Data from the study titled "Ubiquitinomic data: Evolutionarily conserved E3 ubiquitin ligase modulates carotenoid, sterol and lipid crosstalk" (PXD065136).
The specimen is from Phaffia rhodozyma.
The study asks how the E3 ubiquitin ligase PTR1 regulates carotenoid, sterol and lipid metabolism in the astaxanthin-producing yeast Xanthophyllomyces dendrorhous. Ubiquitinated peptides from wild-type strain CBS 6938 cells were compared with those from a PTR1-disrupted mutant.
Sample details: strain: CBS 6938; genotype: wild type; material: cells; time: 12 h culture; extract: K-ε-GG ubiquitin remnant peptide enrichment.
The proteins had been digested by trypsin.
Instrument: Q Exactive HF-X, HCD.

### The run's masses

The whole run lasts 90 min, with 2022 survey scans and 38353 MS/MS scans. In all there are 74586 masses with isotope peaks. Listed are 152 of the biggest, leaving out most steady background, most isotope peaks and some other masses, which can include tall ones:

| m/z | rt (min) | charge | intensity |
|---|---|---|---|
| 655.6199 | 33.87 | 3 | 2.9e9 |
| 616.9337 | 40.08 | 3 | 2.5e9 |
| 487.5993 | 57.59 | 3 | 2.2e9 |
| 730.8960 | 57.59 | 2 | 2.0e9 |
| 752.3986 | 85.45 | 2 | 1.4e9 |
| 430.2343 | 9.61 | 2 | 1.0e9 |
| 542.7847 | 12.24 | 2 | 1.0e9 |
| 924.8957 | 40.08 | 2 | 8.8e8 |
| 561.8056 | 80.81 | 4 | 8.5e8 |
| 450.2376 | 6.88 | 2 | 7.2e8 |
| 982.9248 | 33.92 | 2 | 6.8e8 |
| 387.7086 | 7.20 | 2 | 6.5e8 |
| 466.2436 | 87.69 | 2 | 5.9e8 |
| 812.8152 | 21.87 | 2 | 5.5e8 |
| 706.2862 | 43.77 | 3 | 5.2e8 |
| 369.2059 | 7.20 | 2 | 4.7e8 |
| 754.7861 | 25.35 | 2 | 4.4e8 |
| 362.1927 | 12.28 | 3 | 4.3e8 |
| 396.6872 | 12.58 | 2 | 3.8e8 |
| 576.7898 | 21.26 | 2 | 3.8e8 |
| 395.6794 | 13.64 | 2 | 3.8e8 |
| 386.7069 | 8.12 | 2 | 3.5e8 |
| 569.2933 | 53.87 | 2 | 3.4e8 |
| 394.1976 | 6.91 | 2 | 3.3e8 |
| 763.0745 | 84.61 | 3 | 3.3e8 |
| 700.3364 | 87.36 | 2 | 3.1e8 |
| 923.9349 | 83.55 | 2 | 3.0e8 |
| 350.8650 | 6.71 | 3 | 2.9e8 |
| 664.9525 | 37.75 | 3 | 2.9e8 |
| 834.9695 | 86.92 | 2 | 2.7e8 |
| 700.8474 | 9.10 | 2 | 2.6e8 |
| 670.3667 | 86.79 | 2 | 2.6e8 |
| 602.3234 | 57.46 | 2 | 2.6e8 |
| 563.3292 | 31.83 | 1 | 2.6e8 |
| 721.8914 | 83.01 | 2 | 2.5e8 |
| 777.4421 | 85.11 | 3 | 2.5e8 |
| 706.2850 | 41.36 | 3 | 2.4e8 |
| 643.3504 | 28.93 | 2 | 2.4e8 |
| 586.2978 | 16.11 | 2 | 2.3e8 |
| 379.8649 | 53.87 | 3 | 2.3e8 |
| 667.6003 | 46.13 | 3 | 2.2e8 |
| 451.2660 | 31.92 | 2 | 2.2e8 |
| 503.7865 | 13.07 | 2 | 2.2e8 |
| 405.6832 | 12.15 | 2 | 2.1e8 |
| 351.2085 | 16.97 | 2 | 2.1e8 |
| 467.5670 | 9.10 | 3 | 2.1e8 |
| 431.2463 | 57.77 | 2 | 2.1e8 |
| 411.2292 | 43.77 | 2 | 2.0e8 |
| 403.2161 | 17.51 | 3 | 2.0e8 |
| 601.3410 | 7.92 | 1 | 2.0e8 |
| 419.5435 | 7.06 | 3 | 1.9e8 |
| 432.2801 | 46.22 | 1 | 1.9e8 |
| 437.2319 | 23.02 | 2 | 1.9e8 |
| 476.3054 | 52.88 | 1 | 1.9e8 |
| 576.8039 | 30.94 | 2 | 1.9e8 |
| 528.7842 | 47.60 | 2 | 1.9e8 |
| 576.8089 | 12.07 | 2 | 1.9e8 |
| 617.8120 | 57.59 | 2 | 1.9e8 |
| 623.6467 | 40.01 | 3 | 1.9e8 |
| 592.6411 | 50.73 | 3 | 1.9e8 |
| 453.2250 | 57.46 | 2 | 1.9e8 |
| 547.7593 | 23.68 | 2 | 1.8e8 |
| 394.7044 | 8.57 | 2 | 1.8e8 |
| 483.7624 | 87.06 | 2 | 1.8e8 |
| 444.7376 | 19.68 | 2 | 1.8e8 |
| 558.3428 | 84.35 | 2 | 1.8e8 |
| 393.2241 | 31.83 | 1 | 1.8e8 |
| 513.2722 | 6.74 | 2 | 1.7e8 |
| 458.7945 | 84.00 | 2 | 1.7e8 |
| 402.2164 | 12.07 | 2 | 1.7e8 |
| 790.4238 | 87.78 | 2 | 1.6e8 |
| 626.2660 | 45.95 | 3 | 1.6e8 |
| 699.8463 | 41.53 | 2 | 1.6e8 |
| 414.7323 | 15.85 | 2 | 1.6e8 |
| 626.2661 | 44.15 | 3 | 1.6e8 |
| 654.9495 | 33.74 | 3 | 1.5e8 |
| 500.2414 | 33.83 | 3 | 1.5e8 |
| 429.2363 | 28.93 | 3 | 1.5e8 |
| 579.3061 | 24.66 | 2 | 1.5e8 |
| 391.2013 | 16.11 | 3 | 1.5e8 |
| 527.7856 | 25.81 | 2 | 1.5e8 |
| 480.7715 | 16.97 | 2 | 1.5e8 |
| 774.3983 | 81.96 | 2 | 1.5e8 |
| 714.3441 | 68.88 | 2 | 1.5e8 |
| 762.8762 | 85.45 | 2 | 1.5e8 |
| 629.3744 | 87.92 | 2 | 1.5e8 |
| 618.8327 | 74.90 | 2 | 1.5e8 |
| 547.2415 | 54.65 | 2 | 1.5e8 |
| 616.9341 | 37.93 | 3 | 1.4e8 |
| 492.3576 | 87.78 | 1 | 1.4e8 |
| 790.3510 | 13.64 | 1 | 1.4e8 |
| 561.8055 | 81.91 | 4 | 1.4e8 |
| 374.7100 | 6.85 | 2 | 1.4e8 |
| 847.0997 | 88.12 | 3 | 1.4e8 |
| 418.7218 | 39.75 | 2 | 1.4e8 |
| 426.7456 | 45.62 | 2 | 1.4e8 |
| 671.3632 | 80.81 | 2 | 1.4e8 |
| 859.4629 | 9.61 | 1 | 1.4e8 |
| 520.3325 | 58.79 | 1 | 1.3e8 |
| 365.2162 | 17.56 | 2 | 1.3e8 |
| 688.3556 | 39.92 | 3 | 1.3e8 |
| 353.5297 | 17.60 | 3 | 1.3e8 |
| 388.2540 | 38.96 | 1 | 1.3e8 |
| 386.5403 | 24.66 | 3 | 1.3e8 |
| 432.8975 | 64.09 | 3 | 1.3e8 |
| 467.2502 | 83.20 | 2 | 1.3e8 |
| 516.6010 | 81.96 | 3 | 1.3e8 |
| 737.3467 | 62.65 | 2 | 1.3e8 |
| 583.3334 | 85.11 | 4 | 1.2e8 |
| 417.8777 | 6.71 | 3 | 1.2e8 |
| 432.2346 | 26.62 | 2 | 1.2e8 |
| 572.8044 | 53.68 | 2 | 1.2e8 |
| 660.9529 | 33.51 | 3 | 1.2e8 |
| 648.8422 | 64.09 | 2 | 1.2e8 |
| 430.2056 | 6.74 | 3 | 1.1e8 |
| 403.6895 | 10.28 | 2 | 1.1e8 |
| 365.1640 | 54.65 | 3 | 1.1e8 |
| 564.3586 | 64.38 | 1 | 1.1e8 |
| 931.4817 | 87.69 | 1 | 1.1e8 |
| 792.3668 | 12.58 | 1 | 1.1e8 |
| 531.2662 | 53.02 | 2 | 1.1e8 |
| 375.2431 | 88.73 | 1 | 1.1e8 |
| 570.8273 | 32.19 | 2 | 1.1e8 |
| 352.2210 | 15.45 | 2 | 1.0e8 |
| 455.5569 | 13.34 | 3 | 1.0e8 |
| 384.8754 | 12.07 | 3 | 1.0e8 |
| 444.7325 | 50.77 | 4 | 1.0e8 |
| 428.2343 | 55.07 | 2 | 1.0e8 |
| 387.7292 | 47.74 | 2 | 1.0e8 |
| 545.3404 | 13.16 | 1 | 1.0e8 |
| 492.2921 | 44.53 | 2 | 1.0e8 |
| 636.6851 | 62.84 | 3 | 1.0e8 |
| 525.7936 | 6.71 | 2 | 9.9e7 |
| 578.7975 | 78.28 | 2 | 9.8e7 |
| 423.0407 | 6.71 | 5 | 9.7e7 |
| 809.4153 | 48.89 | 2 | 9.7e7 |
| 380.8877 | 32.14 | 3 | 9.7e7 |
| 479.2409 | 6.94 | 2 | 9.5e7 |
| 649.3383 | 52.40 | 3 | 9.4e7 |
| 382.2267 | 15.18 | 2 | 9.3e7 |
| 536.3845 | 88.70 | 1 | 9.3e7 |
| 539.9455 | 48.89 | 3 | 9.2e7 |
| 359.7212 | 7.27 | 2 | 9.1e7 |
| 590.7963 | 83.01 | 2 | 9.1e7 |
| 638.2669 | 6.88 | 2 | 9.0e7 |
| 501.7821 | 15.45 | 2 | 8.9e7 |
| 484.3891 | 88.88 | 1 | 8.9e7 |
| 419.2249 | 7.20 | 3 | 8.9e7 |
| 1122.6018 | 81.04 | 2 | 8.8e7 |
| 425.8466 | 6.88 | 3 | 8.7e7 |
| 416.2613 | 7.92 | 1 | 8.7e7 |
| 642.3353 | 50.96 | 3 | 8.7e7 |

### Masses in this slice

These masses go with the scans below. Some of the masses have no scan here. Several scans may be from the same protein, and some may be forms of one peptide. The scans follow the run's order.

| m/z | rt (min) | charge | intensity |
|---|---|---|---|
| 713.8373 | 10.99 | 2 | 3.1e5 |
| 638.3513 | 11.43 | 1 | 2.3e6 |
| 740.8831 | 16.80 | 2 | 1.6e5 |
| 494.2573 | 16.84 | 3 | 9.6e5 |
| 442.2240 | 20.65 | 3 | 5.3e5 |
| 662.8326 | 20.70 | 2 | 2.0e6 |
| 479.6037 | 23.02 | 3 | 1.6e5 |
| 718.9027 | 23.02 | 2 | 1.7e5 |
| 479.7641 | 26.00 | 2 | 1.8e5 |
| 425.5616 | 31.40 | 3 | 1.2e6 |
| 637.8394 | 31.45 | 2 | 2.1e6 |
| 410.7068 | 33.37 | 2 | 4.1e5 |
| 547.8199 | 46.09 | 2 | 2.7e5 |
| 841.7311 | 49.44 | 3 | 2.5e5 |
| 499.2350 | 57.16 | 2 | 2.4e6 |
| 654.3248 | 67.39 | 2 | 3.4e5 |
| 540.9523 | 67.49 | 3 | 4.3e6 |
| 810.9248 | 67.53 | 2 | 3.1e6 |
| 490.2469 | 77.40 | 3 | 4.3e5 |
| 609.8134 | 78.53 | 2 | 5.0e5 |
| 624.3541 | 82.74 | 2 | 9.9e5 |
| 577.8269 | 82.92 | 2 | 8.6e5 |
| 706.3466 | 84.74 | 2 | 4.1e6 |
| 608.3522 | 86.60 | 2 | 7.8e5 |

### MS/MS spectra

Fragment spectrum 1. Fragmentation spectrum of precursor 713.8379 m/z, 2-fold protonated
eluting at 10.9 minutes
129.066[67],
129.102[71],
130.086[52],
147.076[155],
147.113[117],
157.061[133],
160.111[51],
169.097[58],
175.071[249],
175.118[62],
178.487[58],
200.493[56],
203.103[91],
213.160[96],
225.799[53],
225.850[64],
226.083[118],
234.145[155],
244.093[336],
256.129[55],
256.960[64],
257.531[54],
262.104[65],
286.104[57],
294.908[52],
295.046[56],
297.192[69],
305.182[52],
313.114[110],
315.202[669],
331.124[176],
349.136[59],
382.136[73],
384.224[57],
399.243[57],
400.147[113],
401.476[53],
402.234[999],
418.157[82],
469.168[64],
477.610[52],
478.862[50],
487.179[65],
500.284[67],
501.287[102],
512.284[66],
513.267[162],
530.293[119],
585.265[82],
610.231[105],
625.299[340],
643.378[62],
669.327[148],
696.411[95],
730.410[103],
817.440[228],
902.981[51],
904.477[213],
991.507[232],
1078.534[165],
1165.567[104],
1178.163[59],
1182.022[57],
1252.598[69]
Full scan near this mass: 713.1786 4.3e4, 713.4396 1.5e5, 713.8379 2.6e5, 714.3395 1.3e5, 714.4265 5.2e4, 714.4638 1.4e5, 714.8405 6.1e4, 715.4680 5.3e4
Annotated peaks: y1-H2O = 129.102, y1-NH3 = 130.086, a2 = 147.076, y1 = 147.113, b2-H2O = 157.061, internal-PA = 169.097, b2 = 175.071, y2 = 234.145, b3-H2O = 244.093, internal-PAS = 256.129, b3 = 262.104, y3 = 305.182, b4-H2O = 331.124, b4 = 349.136, y4-H2O = 384.224, y4 = 402.234, b5-H2O = 418.157, y5-H2O = 512.284, y5-NH3 = 513.267, y5 = 530.293, b7 = 610.231, y6 = 643.378, y7 = 730.410, y8 = 817.440, y9 = 904.477, y10 = 991.507, y11 = 1078.534, y12 = 1165.567, y13 = 1252.598
Best hit: SSSSSSSSSIQPASK - confident, 99%

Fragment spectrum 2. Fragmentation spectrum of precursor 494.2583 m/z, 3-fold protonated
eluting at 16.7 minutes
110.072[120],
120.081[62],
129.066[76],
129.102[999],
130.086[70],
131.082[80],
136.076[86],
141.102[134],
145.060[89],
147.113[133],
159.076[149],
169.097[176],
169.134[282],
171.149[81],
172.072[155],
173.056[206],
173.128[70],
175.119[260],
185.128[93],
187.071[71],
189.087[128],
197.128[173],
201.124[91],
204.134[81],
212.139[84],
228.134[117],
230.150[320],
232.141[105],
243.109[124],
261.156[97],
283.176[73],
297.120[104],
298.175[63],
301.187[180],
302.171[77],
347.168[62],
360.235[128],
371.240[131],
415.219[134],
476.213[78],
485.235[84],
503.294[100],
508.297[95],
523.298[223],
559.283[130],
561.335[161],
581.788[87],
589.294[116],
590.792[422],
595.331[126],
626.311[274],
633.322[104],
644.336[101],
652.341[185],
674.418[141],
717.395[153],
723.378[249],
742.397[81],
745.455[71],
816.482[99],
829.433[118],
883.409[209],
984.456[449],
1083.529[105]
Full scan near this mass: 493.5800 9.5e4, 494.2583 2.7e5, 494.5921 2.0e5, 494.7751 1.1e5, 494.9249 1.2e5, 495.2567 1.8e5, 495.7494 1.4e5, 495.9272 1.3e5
Annotated peaks: imm Y = 136.076, y1 = 175.119, b2-H2O = 212.139, b2 = 230.150, b3-H2O = 283.176, internal-PVT = 298.175, b3 = 301.187, y3 = 360.235, b8++ = 415.219, y4 = 523.298, y10-H2O++ = 581.788, y10++ = 590.792, y11++ = 626.311, y5 = 652.341, y6 = 723.378, y7 = 883.409, y8 = 984.456, y9 = 1083.529
Best hit: TKAPVTC[Carbamidomethyl]AEYGKR - confident, 99%

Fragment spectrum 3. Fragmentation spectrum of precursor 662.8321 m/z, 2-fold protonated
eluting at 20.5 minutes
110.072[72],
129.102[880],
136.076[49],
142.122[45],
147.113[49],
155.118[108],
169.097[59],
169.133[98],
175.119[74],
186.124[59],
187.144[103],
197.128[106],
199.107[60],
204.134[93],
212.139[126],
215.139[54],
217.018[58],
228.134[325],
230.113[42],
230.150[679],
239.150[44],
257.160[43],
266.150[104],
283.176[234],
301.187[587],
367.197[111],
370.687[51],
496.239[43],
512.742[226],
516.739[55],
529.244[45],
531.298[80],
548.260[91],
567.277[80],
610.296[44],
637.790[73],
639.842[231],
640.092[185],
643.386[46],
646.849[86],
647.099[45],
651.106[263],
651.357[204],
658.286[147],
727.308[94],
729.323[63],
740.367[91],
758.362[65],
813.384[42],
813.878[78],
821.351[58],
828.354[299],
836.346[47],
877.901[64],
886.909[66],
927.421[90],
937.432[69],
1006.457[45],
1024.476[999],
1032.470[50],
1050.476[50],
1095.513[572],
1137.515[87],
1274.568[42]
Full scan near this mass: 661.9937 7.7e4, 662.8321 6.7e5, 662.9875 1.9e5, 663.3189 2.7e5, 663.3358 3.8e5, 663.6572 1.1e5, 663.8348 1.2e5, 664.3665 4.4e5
Relative to scan 2, this peptide measures about 156.10 Da lighter. The peaks in common include that scan's b2 and b3. Shifted by that mass: that scan's y3 to 204.134 (y2 here), y4 to 367.197 (y3 here), y5 to 496.239 (y4 here), y6 to 567.277 (y5 here), y7 to 727.308 (y6 here).
Annotated peaks: y1-H2O = 129.102, imm Y = 136.076, y1 = 147.113, internal-AP = 169.097, internal-PV-CO = 169.133, y2-H2O = 186.124, internal-PV = 197.128, y2 = 204.134, b2-H2O = 212.139, b2 = 230.150, b3-H2O = 283.176, b3 = 301.187, y3 = 367.197, b7-H2O++ = 370.687, y4 = 496.239, y9++ = 512.742, internal-PVTC[Carbamidomethyl]A = 529.244, y10++ = 548.260, y5 = 567.277, internal-PVTC[Carbamidomethyl]AE = 658.286, y6 = 727.308, y7 = 828.354, y8 = 927.421, y9-H2O = 1006.457, y9 = 1024.476, y10 = 1095.513
Best hit: TKAPVTC[Carbamidomethyl]AEYGK - confident, 99%

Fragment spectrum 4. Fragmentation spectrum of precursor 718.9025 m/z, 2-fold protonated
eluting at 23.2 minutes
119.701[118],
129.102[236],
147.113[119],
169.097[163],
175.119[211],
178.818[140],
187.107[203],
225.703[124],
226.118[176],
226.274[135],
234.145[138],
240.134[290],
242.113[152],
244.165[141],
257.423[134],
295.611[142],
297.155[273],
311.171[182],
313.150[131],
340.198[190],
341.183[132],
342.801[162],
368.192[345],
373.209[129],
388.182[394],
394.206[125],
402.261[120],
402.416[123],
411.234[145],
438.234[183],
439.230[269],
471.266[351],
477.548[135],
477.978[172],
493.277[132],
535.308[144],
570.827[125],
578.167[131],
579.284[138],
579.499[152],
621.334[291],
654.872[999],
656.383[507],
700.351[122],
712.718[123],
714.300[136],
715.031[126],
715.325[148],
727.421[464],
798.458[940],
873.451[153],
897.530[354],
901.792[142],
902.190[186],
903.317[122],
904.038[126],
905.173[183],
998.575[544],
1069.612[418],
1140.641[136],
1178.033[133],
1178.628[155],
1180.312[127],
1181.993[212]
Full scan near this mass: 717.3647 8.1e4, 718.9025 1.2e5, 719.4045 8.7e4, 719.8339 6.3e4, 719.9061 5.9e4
Annotated peaks: internal-AP = 169.097, y1 = 175.119, b3 = 226.118, internal-APA = 240.134, b4 = 297.155, internal-APAA = 311.171, a5 = 340.198, b5 = 368.192, a6 = 411.234, b6 = 439.230, y5 = 471.266, y12++ = 535.308, y13++ = 570.827, b8-H2O = 621.334, y15++ = 654.872, y7 = 656.383, y8 = 727.421, y9 = 798.458, y10 = 897.530, y11 = 998.575, y12 = 1069.612, y13 = 1140.641
Best hit: GAPAAATVAAGKPAAGR - confident, 99%

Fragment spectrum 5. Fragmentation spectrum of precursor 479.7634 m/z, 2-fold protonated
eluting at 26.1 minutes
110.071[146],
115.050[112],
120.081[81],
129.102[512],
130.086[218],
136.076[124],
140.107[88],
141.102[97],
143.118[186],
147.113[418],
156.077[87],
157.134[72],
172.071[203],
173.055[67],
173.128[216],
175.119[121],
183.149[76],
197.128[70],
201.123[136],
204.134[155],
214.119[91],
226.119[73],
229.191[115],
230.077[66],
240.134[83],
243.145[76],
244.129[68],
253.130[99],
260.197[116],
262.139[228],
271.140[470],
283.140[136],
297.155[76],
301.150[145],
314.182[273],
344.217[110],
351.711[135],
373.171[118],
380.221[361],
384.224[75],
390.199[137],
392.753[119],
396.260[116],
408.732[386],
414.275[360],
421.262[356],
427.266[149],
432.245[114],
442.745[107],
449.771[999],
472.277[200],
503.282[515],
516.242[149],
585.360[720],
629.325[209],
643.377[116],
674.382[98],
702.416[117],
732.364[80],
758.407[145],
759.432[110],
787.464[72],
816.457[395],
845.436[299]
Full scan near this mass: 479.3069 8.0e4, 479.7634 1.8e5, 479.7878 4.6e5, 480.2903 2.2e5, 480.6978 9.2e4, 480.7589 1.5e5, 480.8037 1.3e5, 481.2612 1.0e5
Annotated peaks: y1-H2O = 129.102, y1-NH3 = 130.086, y1 = 147.113, a2 = 173.128, b2 = 201.123, y2 = 204.134, y4-H2O = 396.260, y4 = 414.275, y6 = 643.377, y7 = 758.407, y8 = 845.436
Best hit: LSDTQPLGK - confident, 99%

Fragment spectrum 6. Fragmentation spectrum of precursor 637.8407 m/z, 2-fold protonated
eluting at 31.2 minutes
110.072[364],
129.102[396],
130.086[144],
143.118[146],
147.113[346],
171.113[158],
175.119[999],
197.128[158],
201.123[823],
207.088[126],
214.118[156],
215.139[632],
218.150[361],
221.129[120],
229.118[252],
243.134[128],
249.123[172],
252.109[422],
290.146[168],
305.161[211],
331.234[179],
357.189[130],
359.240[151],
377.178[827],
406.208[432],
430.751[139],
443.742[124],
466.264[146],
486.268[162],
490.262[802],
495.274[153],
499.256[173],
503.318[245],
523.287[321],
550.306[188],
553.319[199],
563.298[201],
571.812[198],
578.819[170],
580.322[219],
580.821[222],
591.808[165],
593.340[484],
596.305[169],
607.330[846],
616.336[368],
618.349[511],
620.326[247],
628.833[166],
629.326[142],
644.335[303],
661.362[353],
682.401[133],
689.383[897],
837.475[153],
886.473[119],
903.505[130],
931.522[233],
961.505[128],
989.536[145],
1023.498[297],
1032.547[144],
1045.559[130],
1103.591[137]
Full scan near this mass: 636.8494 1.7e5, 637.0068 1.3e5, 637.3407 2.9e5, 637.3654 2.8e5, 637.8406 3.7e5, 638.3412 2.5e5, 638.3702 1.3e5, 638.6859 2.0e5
Annotated peaks: y1-H2O = 129.102, y1-NH3 = 130.086, y1 = 147.113, a2 = 201.123, y2 = 218.150, b2 = 229.118, y3 = 331.234, b6-H2O++ = 377.178, y8++ = 466.264, y5 = 503.318, y9++ = 523.287, y6 = 618.349, precursor-NH3++ = 628.833, y7 = 689.383, y8 = 931.522, y9 = 1045.559
Best hit: DLNK[GG]ADTALAK via the M+1 peak - confident, 99%

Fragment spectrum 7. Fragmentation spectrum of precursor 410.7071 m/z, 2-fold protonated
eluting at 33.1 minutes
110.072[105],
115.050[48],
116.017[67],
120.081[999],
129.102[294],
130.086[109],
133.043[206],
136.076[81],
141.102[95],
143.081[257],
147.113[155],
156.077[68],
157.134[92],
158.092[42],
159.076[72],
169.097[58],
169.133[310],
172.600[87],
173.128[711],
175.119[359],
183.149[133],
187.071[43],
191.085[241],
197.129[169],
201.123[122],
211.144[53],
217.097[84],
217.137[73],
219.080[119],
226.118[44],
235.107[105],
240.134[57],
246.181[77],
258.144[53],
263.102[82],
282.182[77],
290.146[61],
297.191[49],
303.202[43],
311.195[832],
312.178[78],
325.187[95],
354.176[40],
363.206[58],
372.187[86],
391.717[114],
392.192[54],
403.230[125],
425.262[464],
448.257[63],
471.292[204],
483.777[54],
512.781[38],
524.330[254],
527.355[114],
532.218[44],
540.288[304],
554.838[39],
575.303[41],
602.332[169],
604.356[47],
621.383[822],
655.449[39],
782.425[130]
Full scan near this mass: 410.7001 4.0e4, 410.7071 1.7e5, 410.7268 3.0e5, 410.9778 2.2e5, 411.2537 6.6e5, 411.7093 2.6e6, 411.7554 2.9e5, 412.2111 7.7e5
Annotated peaks: y1-H2O = 129.102, y1-NH3 = 130.086, y1 = 147.113, a2 = 191.085, b2 = 219.080, y2 = 246.181, y3 = 303.202, y5 = 471.292, y6 = 602.332
Best hit: SMMPAGVK - fairly confident, 90%

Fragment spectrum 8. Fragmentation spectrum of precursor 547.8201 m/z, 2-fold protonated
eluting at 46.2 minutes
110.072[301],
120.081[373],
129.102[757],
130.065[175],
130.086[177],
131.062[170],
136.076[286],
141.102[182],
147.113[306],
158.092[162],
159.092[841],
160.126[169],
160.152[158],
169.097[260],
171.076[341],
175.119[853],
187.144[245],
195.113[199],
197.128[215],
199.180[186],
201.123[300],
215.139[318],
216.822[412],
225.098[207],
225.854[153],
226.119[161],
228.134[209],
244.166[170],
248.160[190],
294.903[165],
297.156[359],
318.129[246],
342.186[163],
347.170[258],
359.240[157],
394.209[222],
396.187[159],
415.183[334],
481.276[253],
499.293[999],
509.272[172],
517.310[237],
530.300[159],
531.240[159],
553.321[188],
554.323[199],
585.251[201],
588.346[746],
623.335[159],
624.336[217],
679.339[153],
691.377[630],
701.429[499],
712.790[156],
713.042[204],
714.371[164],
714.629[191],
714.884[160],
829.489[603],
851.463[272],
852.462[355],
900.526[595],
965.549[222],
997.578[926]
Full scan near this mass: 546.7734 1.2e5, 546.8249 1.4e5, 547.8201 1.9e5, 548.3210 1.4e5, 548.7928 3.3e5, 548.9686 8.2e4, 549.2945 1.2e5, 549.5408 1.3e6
Annotated peaks: y1-NH3 = 158.092, y1 = 175.119, b2 = 195.113, internal-PAQ = 297.156, b4 = 394.209, internal-PAQLA = 481.276, y9++ = 499.293, y4 = 517.310, y5 = 588.346, y6 = 701.429, y7 = 829.489, y8 = 900.526, y9 = 997.578
Best hit: PPAQLAQTLR - confident, 99%

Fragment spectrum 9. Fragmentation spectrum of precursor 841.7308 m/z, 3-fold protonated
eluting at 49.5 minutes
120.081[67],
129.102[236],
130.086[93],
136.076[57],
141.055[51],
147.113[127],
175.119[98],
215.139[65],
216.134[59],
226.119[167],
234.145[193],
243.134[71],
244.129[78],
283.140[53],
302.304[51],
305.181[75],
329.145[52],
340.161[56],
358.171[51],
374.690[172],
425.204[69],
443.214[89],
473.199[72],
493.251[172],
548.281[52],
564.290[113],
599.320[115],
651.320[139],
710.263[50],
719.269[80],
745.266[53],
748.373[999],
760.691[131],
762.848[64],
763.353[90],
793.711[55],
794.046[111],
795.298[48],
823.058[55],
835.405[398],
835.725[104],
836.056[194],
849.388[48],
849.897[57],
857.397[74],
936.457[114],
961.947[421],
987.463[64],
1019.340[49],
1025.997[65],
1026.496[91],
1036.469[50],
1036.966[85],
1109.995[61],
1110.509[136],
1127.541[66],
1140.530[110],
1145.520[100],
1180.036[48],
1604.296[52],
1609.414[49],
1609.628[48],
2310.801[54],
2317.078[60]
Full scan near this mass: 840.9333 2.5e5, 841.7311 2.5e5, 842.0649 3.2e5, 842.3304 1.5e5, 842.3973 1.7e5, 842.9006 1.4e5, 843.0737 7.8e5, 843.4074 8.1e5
Annotated peaks: imm F = 120.081, y1-H2O = 129.102, y1-NH3 = 130.086, y1 = 147.113, a3 = 216.134, b3-H2O = 226.119, y2 = 234.145, b3 = 244.129, b4-H2O = 283.140, y3 = 305.181, internal-VGGD = 329.145, b5-H2O = 340.161, b5 = 358.171, b6 = 473.199, y9++ = 548.281, y5 = 599.320, y21+++ = 760.691, y22+++ = 793.711, y22+++ isotope = 794.046, precursor-H2O+++ = 835.725, precursor-NH3+++ = 836.056, y15++ = 849.388, y15++ isotope = 849.897, b11-H2O = 936.457, y17++ = 961.947, y18++ = 1025.997, y18++ isotope = 1026.496, b20++ = 1036.469, b20++ isotope = 1036.966, b21++ = 1109.995, y21++ = 1140.530, b22++ = 1145.520, b23-H2O++ = 1180.036
Best hit: GSVGGDKPQGASEEEQRPDFFASK - fairly confident, 90%

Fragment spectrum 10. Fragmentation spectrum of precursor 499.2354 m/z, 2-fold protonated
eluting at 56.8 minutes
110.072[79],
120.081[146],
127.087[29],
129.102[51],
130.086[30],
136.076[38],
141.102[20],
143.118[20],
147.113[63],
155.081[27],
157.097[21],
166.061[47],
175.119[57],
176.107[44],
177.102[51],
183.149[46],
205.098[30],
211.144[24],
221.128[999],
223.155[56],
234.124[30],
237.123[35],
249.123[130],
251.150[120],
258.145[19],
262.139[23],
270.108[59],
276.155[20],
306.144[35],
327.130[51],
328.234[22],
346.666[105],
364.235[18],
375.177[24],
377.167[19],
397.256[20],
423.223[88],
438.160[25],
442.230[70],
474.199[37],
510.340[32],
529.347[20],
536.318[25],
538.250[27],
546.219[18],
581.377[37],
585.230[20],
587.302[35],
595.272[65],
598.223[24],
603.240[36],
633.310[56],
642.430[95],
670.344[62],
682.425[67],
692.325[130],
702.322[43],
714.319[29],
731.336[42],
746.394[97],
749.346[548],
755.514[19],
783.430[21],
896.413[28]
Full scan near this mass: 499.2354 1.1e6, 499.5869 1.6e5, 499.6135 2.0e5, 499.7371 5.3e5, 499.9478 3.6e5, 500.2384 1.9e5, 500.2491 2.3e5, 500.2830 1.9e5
Annotated peaks: imm F = 120.081, internal-GP-CO = 127.087, y1-H2O = 129.102, y1-NH3 = 130.086, y1 = 147.113, internal-GP = 155.081, internal-FG-CO = 177.102, internal-FG = 205.098, a2 = 221.128, b2 = 249.123, y2-H2O = 258.145, internal-PGD = 270.108, y2 = 276.155, b3 = 306.144, internal-GPGD = 327.130, y6++ = 346.666, y7++ = 375.177, y3 = 423.223, y4 = 538.250, internal-PGDFE = 546.219, y5 = 595.272, y6 = 692.325, y7-H2O = 731.336, y7 = 749.346, y8 = 896.413
Best hit: TFGPGDFEK - confident, 99%

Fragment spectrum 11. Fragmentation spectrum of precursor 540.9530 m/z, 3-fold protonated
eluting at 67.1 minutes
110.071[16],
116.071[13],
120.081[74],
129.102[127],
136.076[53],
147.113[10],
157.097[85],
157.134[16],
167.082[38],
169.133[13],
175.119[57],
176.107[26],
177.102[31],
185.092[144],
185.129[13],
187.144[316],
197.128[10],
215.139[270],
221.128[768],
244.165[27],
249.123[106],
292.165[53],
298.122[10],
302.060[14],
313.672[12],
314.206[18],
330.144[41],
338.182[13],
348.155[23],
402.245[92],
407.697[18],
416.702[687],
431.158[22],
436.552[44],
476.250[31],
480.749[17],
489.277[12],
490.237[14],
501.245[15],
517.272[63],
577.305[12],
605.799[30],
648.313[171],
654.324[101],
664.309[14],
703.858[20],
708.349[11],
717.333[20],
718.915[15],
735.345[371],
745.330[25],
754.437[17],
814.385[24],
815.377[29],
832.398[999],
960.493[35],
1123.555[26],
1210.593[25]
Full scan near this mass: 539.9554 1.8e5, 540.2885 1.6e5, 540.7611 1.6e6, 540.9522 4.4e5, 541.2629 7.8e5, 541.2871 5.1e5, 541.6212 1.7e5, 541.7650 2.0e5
Annotated peaks: imm Y = 136.076, internal-PS-CO = 157.097, internal-PS-H2O = 167.082, y1 = 175.119, internal-PS = 185.092, a2 = 187.144, b2-H2O = 197.128, b2 = 215.139, internal-YK = 292.165, b3 = 314.206, internal-PSY-H2O = 330.144, y2 = 338.182, internal-PSY = 348.155, y6++ = 416.702, y10+++ = 436.552, internal-PSYK = 476.250, y7++ = 480.749, y3 = 501.245, y9++ = 605.799, y10++ = 654.324, y4 = 664.309, y11++ = 703.858, y5 = 735.345, y6-NH3 = 815.377, y6 = 832.398, y7 = 960.493, y8 = 1123.555, y9 = 1210.593
Best hit: TLVPSYKPAYYYR - confident, 99%

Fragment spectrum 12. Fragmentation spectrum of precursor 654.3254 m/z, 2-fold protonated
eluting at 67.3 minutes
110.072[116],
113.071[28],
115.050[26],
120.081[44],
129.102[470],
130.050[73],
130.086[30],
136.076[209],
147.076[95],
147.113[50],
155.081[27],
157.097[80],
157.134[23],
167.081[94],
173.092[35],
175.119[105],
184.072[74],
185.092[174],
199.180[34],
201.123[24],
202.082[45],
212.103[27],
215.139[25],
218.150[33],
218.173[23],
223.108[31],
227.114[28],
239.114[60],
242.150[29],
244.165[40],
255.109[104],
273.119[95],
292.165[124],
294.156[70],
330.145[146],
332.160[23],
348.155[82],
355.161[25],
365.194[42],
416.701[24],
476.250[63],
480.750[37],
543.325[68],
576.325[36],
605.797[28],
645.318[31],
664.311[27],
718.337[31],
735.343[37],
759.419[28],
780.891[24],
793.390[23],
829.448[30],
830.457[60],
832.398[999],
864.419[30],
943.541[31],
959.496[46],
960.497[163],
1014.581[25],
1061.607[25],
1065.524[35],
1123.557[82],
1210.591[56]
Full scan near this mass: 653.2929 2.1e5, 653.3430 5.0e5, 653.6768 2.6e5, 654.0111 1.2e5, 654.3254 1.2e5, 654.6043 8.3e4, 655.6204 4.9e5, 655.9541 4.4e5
Compared with scan 11, the neutral mass is about 313.20 Da lighter. Recurring here: that scan's y5, y6, y6++, y7, y7++, y8, y9 and y9++.
Annotated peaks: imm Y = 136.076, a2 = 157.097, b2-H2O = 167.081, y1 = 175.119, b2 = 185.092, internal-YK = 292.165, b3-H2O = 330.145, internal-PAY = 332.160, b3 = 348.155, y6++ = 416.701, b4 = 476.250, y7++ = 480.750, y9++ = 605.797, precursor-H2O++ = 645.318, y4 = 664.311, y5 = 735.343, y6 = 832.398, y7 = 960.497, y8 = 1123.557, y9 = 1210.591
Best hit: PSYKPAYYYR - confident, 99%

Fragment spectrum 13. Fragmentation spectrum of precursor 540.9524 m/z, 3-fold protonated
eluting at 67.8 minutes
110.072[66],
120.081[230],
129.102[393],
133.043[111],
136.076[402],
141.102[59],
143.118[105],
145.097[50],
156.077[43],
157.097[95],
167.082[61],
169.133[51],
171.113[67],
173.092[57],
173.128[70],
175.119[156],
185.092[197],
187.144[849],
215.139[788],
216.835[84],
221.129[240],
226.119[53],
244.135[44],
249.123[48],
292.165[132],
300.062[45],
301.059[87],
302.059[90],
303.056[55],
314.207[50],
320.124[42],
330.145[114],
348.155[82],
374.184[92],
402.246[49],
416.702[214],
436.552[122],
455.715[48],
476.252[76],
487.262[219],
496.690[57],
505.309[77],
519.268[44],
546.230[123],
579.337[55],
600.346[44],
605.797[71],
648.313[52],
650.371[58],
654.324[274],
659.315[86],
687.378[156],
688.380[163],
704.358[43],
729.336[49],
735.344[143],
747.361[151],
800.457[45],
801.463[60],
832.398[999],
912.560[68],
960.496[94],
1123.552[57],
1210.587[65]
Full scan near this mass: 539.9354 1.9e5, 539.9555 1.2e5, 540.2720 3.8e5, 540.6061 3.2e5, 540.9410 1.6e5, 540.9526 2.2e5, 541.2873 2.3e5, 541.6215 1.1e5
The same precursor as scan 11. Recurring here: scan 11's y6, y6++, y7, y8, y9, y9++, y10++ and y10+++.
Annotated peaks: imm Y = 136.076, internal-PS-CO = 157.097, internal-PS-H2O = 167.082, y1 = 175.119, internal-PS = 185.092, a2 = 187.144, b2 = 215.139, internal-YK = 292.165, b3 = 314.207, internal-PSY-H2O = 330.145, internal-PSY = 348.155, y6++ = 416.702, y10+++ = 436.552, internal-PSYK = 476.252, y9++ = 605.797, y10++ = 654.324, y5 = 735.344, y6 = 832.398, y7 = 960.496, y8 = 1123.552, y9 = 1210.587
Best hit: TLVPSYKPAYYYR - confident, 99%
Another precursor seems to contribute: HTSGYIC[Carbamidomethyl]ISLPQSR [z=3] - y4 = 487.262, b5 = 546.230, y5 = 600.346, b6 = 659.315, y6 = 687.378, y7 = 800.457

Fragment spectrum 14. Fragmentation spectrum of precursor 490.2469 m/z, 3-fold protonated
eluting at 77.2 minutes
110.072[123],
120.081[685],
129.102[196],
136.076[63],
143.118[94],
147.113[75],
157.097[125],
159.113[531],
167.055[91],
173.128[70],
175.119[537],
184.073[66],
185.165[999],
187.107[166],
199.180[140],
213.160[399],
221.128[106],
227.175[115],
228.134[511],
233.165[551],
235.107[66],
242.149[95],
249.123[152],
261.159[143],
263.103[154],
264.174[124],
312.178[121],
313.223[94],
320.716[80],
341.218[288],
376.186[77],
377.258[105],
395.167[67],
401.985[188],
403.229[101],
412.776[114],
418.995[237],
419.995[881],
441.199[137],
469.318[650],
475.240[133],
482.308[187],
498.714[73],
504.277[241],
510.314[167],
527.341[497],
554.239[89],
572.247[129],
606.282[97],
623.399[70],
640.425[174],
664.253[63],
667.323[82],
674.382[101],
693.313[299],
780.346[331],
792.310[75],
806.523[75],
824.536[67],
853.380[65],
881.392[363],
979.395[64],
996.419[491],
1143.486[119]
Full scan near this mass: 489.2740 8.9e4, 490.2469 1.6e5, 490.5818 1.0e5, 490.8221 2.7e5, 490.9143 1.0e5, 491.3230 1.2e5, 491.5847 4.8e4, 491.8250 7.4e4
Annotated peaks: imm H = 110.072, imm F = 120.081, imm Y = 136.076, y1 = 175.119, a2 = 185.165, b2 = 213.160, y2 = 312.178, internal-LFD = 376.186, y7++ = 441.199, y3 = 475.240, y8++ = 498.714, y9++ = 572.247, y4 = 606.282, y5 = 693.313, y6 = 780.346, y7 = 881.392, y8-NH3 = 979.395, y8 = 996.419, y9 = 1143.486
Best hit: VILFDTSSMYHR - confident, 99%

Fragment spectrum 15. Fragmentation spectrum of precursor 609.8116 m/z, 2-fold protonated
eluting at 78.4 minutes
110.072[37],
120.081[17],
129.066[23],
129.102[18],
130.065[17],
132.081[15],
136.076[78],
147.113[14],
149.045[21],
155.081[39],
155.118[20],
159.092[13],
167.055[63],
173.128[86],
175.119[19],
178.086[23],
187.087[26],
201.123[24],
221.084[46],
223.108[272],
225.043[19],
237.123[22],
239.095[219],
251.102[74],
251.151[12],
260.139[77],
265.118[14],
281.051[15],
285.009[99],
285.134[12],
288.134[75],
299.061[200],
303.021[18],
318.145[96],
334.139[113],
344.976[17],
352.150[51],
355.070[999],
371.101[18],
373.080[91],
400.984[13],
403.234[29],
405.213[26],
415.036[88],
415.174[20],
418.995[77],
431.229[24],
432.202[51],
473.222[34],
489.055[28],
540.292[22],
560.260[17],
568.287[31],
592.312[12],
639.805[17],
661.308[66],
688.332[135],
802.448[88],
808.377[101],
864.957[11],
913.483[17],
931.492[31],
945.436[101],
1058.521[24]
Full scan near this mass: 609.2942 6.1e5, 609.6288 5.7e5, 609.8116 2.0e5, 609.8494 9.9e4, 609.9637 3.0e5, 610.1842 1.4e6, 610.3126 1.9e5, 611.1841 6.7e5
Annotated peaks: y1-H2O = 129.102, y1 = 147.113, imm W = 159.092, a2 = 260.139, b2 = 288.134, y5 = 592.312, y7 = 802.448, y8-H2O = 913.483, y8 = 931.492
Best hit: TWEPLC[Carbamidomethyl]VSVK - fairly confident, 90%
Another precursor seems to contribute: SYTVPGYLHFTQPC[Carbamidomethyl]R [z=3] - y1 = 175.119, b2 = 251.102, b3 = 352.150, y3 = 432.202, y4 = 560.260, y5 = 661.308, y6 = 808.377, y7 = 945.436, y8 = 1058.521

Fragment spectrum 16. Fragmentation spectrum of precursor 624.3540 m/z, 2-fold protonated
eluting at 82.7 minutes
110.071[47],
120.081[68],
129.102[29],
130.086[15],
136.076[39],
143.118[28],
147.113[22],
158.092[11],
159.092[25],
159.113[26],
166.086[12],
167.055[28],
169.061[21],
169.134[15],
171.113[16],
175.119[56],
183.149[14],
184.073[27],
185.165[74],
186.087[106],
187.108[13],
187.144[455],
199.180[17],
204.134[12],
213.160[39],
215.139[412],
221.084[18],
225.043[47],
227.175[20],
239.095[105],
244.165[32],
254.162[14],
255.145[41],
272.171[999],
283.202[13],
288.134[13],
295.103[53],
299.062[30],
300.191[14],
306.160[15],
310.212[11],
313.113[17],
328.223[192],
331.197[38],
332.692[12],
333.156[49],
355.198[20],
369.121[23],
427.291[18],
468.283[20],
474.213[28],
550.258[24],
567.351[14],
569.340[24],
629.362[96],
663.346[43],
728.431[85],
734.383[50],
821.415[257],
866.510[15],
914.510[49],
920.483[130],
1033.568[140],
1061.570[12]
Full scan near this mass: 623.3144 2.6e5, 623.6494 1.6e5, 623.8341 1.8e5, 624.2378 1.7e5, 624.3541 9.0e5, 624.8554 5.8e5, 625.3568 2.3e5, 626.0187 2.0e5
Annotated peaks: imm Y = 136.076, y1-NH3 = 158.092, internal-VS-CO = 159.113, y1 = 175.119, internal-LV-CO = 185.165, internal-VS = 187.108, a2 = 187.144, internal-IL-CO = 199.180, internal-LV = 213.160, b2 = 215.139, internal-IL = 227.175, y2-H2O = 254.162, y2-NH3 = 255.145, y2 = 272.171, internal-LVS = 300.191, b3-H2O = 310.212, b3 = 328.223, b4 = 427.291, y4 = 550.258, b6-H2O = 567.351, y5 = 663.346, y6 = 734.383, y7 = 821.415, y8 = 920.483, y9 = 1033.568
Best hit: TILVSALYDPR - confident, 99%

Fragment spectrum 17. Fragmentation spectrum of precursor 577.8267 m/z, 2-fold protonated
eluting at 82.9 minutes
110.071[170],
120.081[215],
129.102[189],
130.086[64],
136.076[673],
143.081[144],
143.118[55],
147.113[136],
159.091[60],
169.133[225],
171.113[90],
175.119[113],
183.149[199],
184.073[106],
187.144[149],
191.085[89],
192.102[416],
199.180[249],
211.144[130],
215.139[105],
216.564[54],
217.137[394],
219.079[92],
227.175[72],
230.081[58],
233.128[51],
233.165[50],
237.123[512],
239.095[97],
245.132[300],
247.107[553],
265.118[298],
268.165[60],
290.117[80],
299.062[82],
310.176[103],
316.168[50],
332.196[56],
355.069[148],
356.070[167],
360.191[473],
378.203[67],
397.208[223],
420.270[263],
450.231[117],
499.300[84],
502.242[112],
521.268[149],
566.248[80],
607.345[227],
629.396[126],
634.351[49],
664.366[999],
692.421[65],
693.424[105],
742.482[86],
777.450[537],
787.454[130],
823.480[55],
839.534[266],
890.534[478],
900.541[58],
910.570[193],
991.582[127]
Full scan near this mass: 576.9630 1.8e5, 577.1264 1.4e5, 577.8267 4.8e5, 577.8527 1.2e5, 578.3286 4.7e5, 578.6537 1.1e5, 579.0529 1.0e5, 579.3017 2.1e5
Annotated peaks: y1-H2O = 129.102, y1-NH3 = 130.086, imm Y = 136.076, internal-IG-CO = 143.118, y1 = 147.113, internal-IG = 171.113, internal-PL-CO = 183.149, internal-TL-CO = 187.144, internal-LI-CO = 199.180, internal-PL = 211.144, internal-TL = 215.139, internal-LI = 227.175, a2 = 237.123, b2-H2O = 247.107, b2 = 265.118, internal-IGP = 268.165, y2 = 310.176, b3-H2O = 360.191, b3 = 378.203, y3 = 397.208, y5 = 607.345, y6 = 664.366, y7 = 777.450, y8 = 890.534, y9 = 991.582
Best hit: YTLIGPLSYK - confident, 99%

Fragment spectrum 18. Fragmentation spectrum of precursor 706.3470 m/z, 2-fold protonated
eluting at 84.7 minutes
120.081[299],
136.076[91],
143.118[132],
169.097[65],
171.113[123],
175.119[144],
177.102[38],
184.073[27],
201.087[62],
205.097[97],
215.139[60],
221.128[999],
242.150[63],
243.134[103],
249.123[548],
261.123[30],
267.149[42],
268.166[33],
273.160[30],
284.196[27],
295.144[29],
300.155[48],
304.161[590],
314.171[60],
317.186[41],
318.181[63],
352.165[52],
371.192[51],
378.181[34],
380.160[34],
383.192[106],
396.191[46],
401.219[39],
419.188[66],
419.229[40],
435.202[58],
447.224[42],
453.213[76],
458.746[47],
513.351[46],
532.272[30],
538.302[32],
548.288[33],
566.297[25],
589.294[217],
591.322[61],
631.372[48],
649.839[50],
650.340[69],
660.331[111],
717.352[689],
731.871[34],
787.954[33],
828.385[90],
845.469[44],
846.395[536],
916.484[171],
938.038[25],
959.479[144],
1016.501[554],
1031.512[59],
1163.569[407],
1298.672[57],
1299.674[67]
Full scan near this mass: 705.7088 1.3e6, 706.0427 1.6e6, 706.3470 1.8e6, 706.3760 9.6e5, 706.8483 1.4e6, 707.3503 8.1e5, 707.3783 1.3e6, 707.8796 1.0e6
Annotated peaks: imm F = 120.081, internal-GL-CO = 143.118, internal-GL = 171.113, y1 = 175.119, internal-FG-CO = 177.102, internal-FG = 205.097, internal-LE-CO = 215.139, a2 = 221.128, internal-AGL = 242.150, internal-LE = 243.134, b2 = 249.123, internal-FF-CO = 267.149, internal-FF = 295.144, internal-GLE = 300.155, y2 = 304.161, internal-FGL = 318.181, internal-FFG = 352.165, internal-LEGA = 371.192, b3-H2O = 378.181, b3 = 396.191, y3 = 419.188, b4-H2O = 435.202, internal-FGLE = 447.224, b4 = 453.213, y4 = 532.272, a5 = 538.302, b5-H2O = 548.288, b5 = 566.297, y5 = 589.294, y6 = 660.331, y7 = 717.352, y8-H2O = 828.385, y8 = 846.395, y9 = 959.479, y10 = 1016.501, y11 = 1163.569
Best hit: TFFGLEGAGLDER - confident, 99%

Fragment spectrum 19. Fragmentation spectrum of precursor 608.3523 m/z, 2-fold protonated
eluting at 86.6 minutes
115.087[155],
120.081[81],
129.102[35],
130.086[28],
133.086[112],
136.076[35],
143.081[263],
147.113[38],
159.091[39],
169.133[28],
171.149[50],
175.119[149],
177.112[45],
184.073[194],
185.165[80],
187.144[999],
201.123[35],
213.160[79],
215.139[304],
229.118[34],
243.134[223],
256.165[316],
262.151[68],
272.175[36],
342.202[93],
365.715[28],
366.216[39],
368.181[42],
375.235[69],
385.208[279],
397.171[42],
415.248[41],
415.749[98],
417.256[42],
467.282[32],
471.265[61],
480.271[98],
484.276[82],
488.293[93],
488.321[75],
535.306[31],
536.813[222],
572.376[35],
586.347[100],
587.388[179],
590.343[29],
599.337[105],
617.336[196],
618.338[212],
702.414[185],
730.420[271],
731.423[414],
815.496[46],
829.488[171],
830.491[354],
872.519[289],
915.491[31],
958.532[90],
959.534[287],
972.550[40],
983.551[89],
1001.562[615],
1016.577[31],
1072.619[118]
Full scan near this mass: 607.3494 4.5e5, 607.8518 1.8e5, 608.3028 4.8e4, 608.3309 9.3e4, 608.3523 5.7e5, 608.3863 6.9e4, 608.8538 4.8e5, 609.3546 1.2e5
Annotated peaks: y1 = 175.119, a2 = 187.144, b2 = 215.139, y2 = 262.151, y3 = 375.235, internal-GLDV = 385.208, y4 = 488.321, y5 = 587.388, y6 = 702.414, y7 = 815.496, y8 = 872.519, y9-H2O = 983.551, y9 = 1001.562
Best hit: TIEGLDVLLSR - confident, 99%

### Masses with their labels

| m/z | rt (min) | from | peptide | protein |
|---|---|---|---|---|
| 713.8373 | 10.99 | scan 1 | SSSSSSSSSIQPASK | Elongator complex protein 5 (A0A0F7SKP5) |
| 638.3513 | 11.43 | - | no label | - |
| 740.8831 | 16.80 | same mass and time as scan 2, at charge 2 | TKAPVTC[Carbamidomethyl]AEYGKR | Glycogen [starch] synthase (A0A0F7SSE9) |
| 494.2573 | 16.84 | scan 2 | TKAPVTC[Carbamidomethyl]AEYGKR | Glycogen [starch] synthase (A0A0F7SSE9) |
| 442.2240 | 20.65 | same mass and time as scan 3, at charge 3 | TKAPVTC[Carbamidomethyl]AEYGK | Glycogen [starch] synthase (A0A0F7SSE9) |
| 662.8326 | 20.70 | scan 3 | TKAPVTC[Carbamidomethyl]AEYGK | Glycogen [starch] synthase (A0A0F7SSE9) |
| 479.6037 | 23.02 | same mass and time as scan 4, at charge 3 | GAPAAATVAAGKPAAGR | Predicted ubiquitin regulatory protein (A0A0F7SGB3) |
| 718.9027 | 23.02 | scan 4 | GAPAAATVAAGKPAAGR | Predicted ubiquitin regulatory protein (A0A0F7SGB3) |
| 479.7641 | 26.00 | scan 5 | LSDTQPLGK | Uncharacterized protein (A0A0F7SNA0) |
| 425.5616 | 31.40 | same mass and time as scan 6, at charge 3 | DLNK[GG]ADTALAK via the M+1 peak | Glycogen [starch] synthase (A0A0F7SSE9) |
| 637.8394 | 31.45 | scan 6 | DLNK[GG]ADTALAK via the M+1 peak | Glycogen [starch] synthase (A0A0F7SSE9) |
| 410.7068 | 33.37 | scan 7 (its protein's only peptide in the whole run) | SMMPAGVK | rRNA-processing protein (A0A0F7SIV9) (rests on one peptide) |
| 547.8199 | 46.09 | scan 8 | PPAQLAQTLR | Uncharacterized protein (A0A0F7SM81) |
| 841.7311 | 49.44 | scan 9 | GSVGGDKPQGASEEEQRPDFFASK | Uncharacterized protein (A0A0F7SNA0) |
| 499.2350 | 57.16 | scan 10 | TFGPGDFEK | Predicted ubiquitin regulatory protein (A0A0F7SGB3) |
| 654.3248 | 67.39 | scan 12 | PSYKPAYYYR | Uncharacterized protein (A0A0F7SM81) |
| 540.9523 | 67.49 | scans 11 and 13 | TLVPSYKPAYYYR | Uncharacterized protein (A0A0F7SM81) |
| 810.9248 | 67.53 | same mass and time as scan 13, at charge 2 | TLVPSYKPAYYYR | Uncharacterized protein (A0A0F7SM81) |
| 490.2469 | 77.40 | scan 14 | VILFDTSSMYHR | Glycogen [starch] synthase (A0A0F7SSE9) |
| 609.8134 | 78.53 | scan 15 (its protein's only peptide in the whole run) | TWEPLC[Carbamidomethyl]VSVK | Predicted GTPase (A0A0F7SWV0) (rests on one peptide) |
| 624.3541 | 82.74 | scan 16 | TILVSALYDPR | Elongator complex protein 5 (A0A0F7SKP5) |
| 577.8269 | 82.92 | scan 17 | YTLIGPLSYK | Glycogen [starch] synthase (A0A0F7SSE9) |
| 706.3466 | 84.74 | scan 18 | TFFGLEGAGLDER | Uncharacterized protein (A0A0F7SM81) |
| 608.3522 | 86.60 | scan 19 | TIEGLDVLLSR | Elongator complex protein 5 (A0A0F7SKP5) |

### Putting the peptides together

- Scans 1, 16 and 19: 3 peptides of Elongator complex protein 5 (A0A0F7SKP5, Phaffia rhodozyma). These scans cover residues 48-58, 203-217 and 299-309 of its 404 residues.
- Scans 2, 3, 6, 14 and 17: 5 peptides of Glycogen [starch] synthase (A0A0F7SSE9, Phaffia rhodozyma). These scans cover residues 35-57, 101-112 and 714-724 of its 733 residues.
- Scans 4 and 10: 2 peptides of Predicted ubiquitin regulatory protein (A0A0F7SGB3, Phaffia rhodozyma). These scans cover residues 224-240 and 297-305 of its 323 residues.
- Scans 5 and 9: 2 peptides of Uncharacterized protein (A0A0F7SNA0, Phaffia rhodozyma). These scans cover residues 11-43 of its 83 residues.
- Scans 8, 11, 12, 13 and 18: 4 peptides of Uncharacterized protein (A0A0F7SM81, Phaffia rhodozyma). These scans cover residues 2-11, 89-101 and 120-132 of its 159 residues.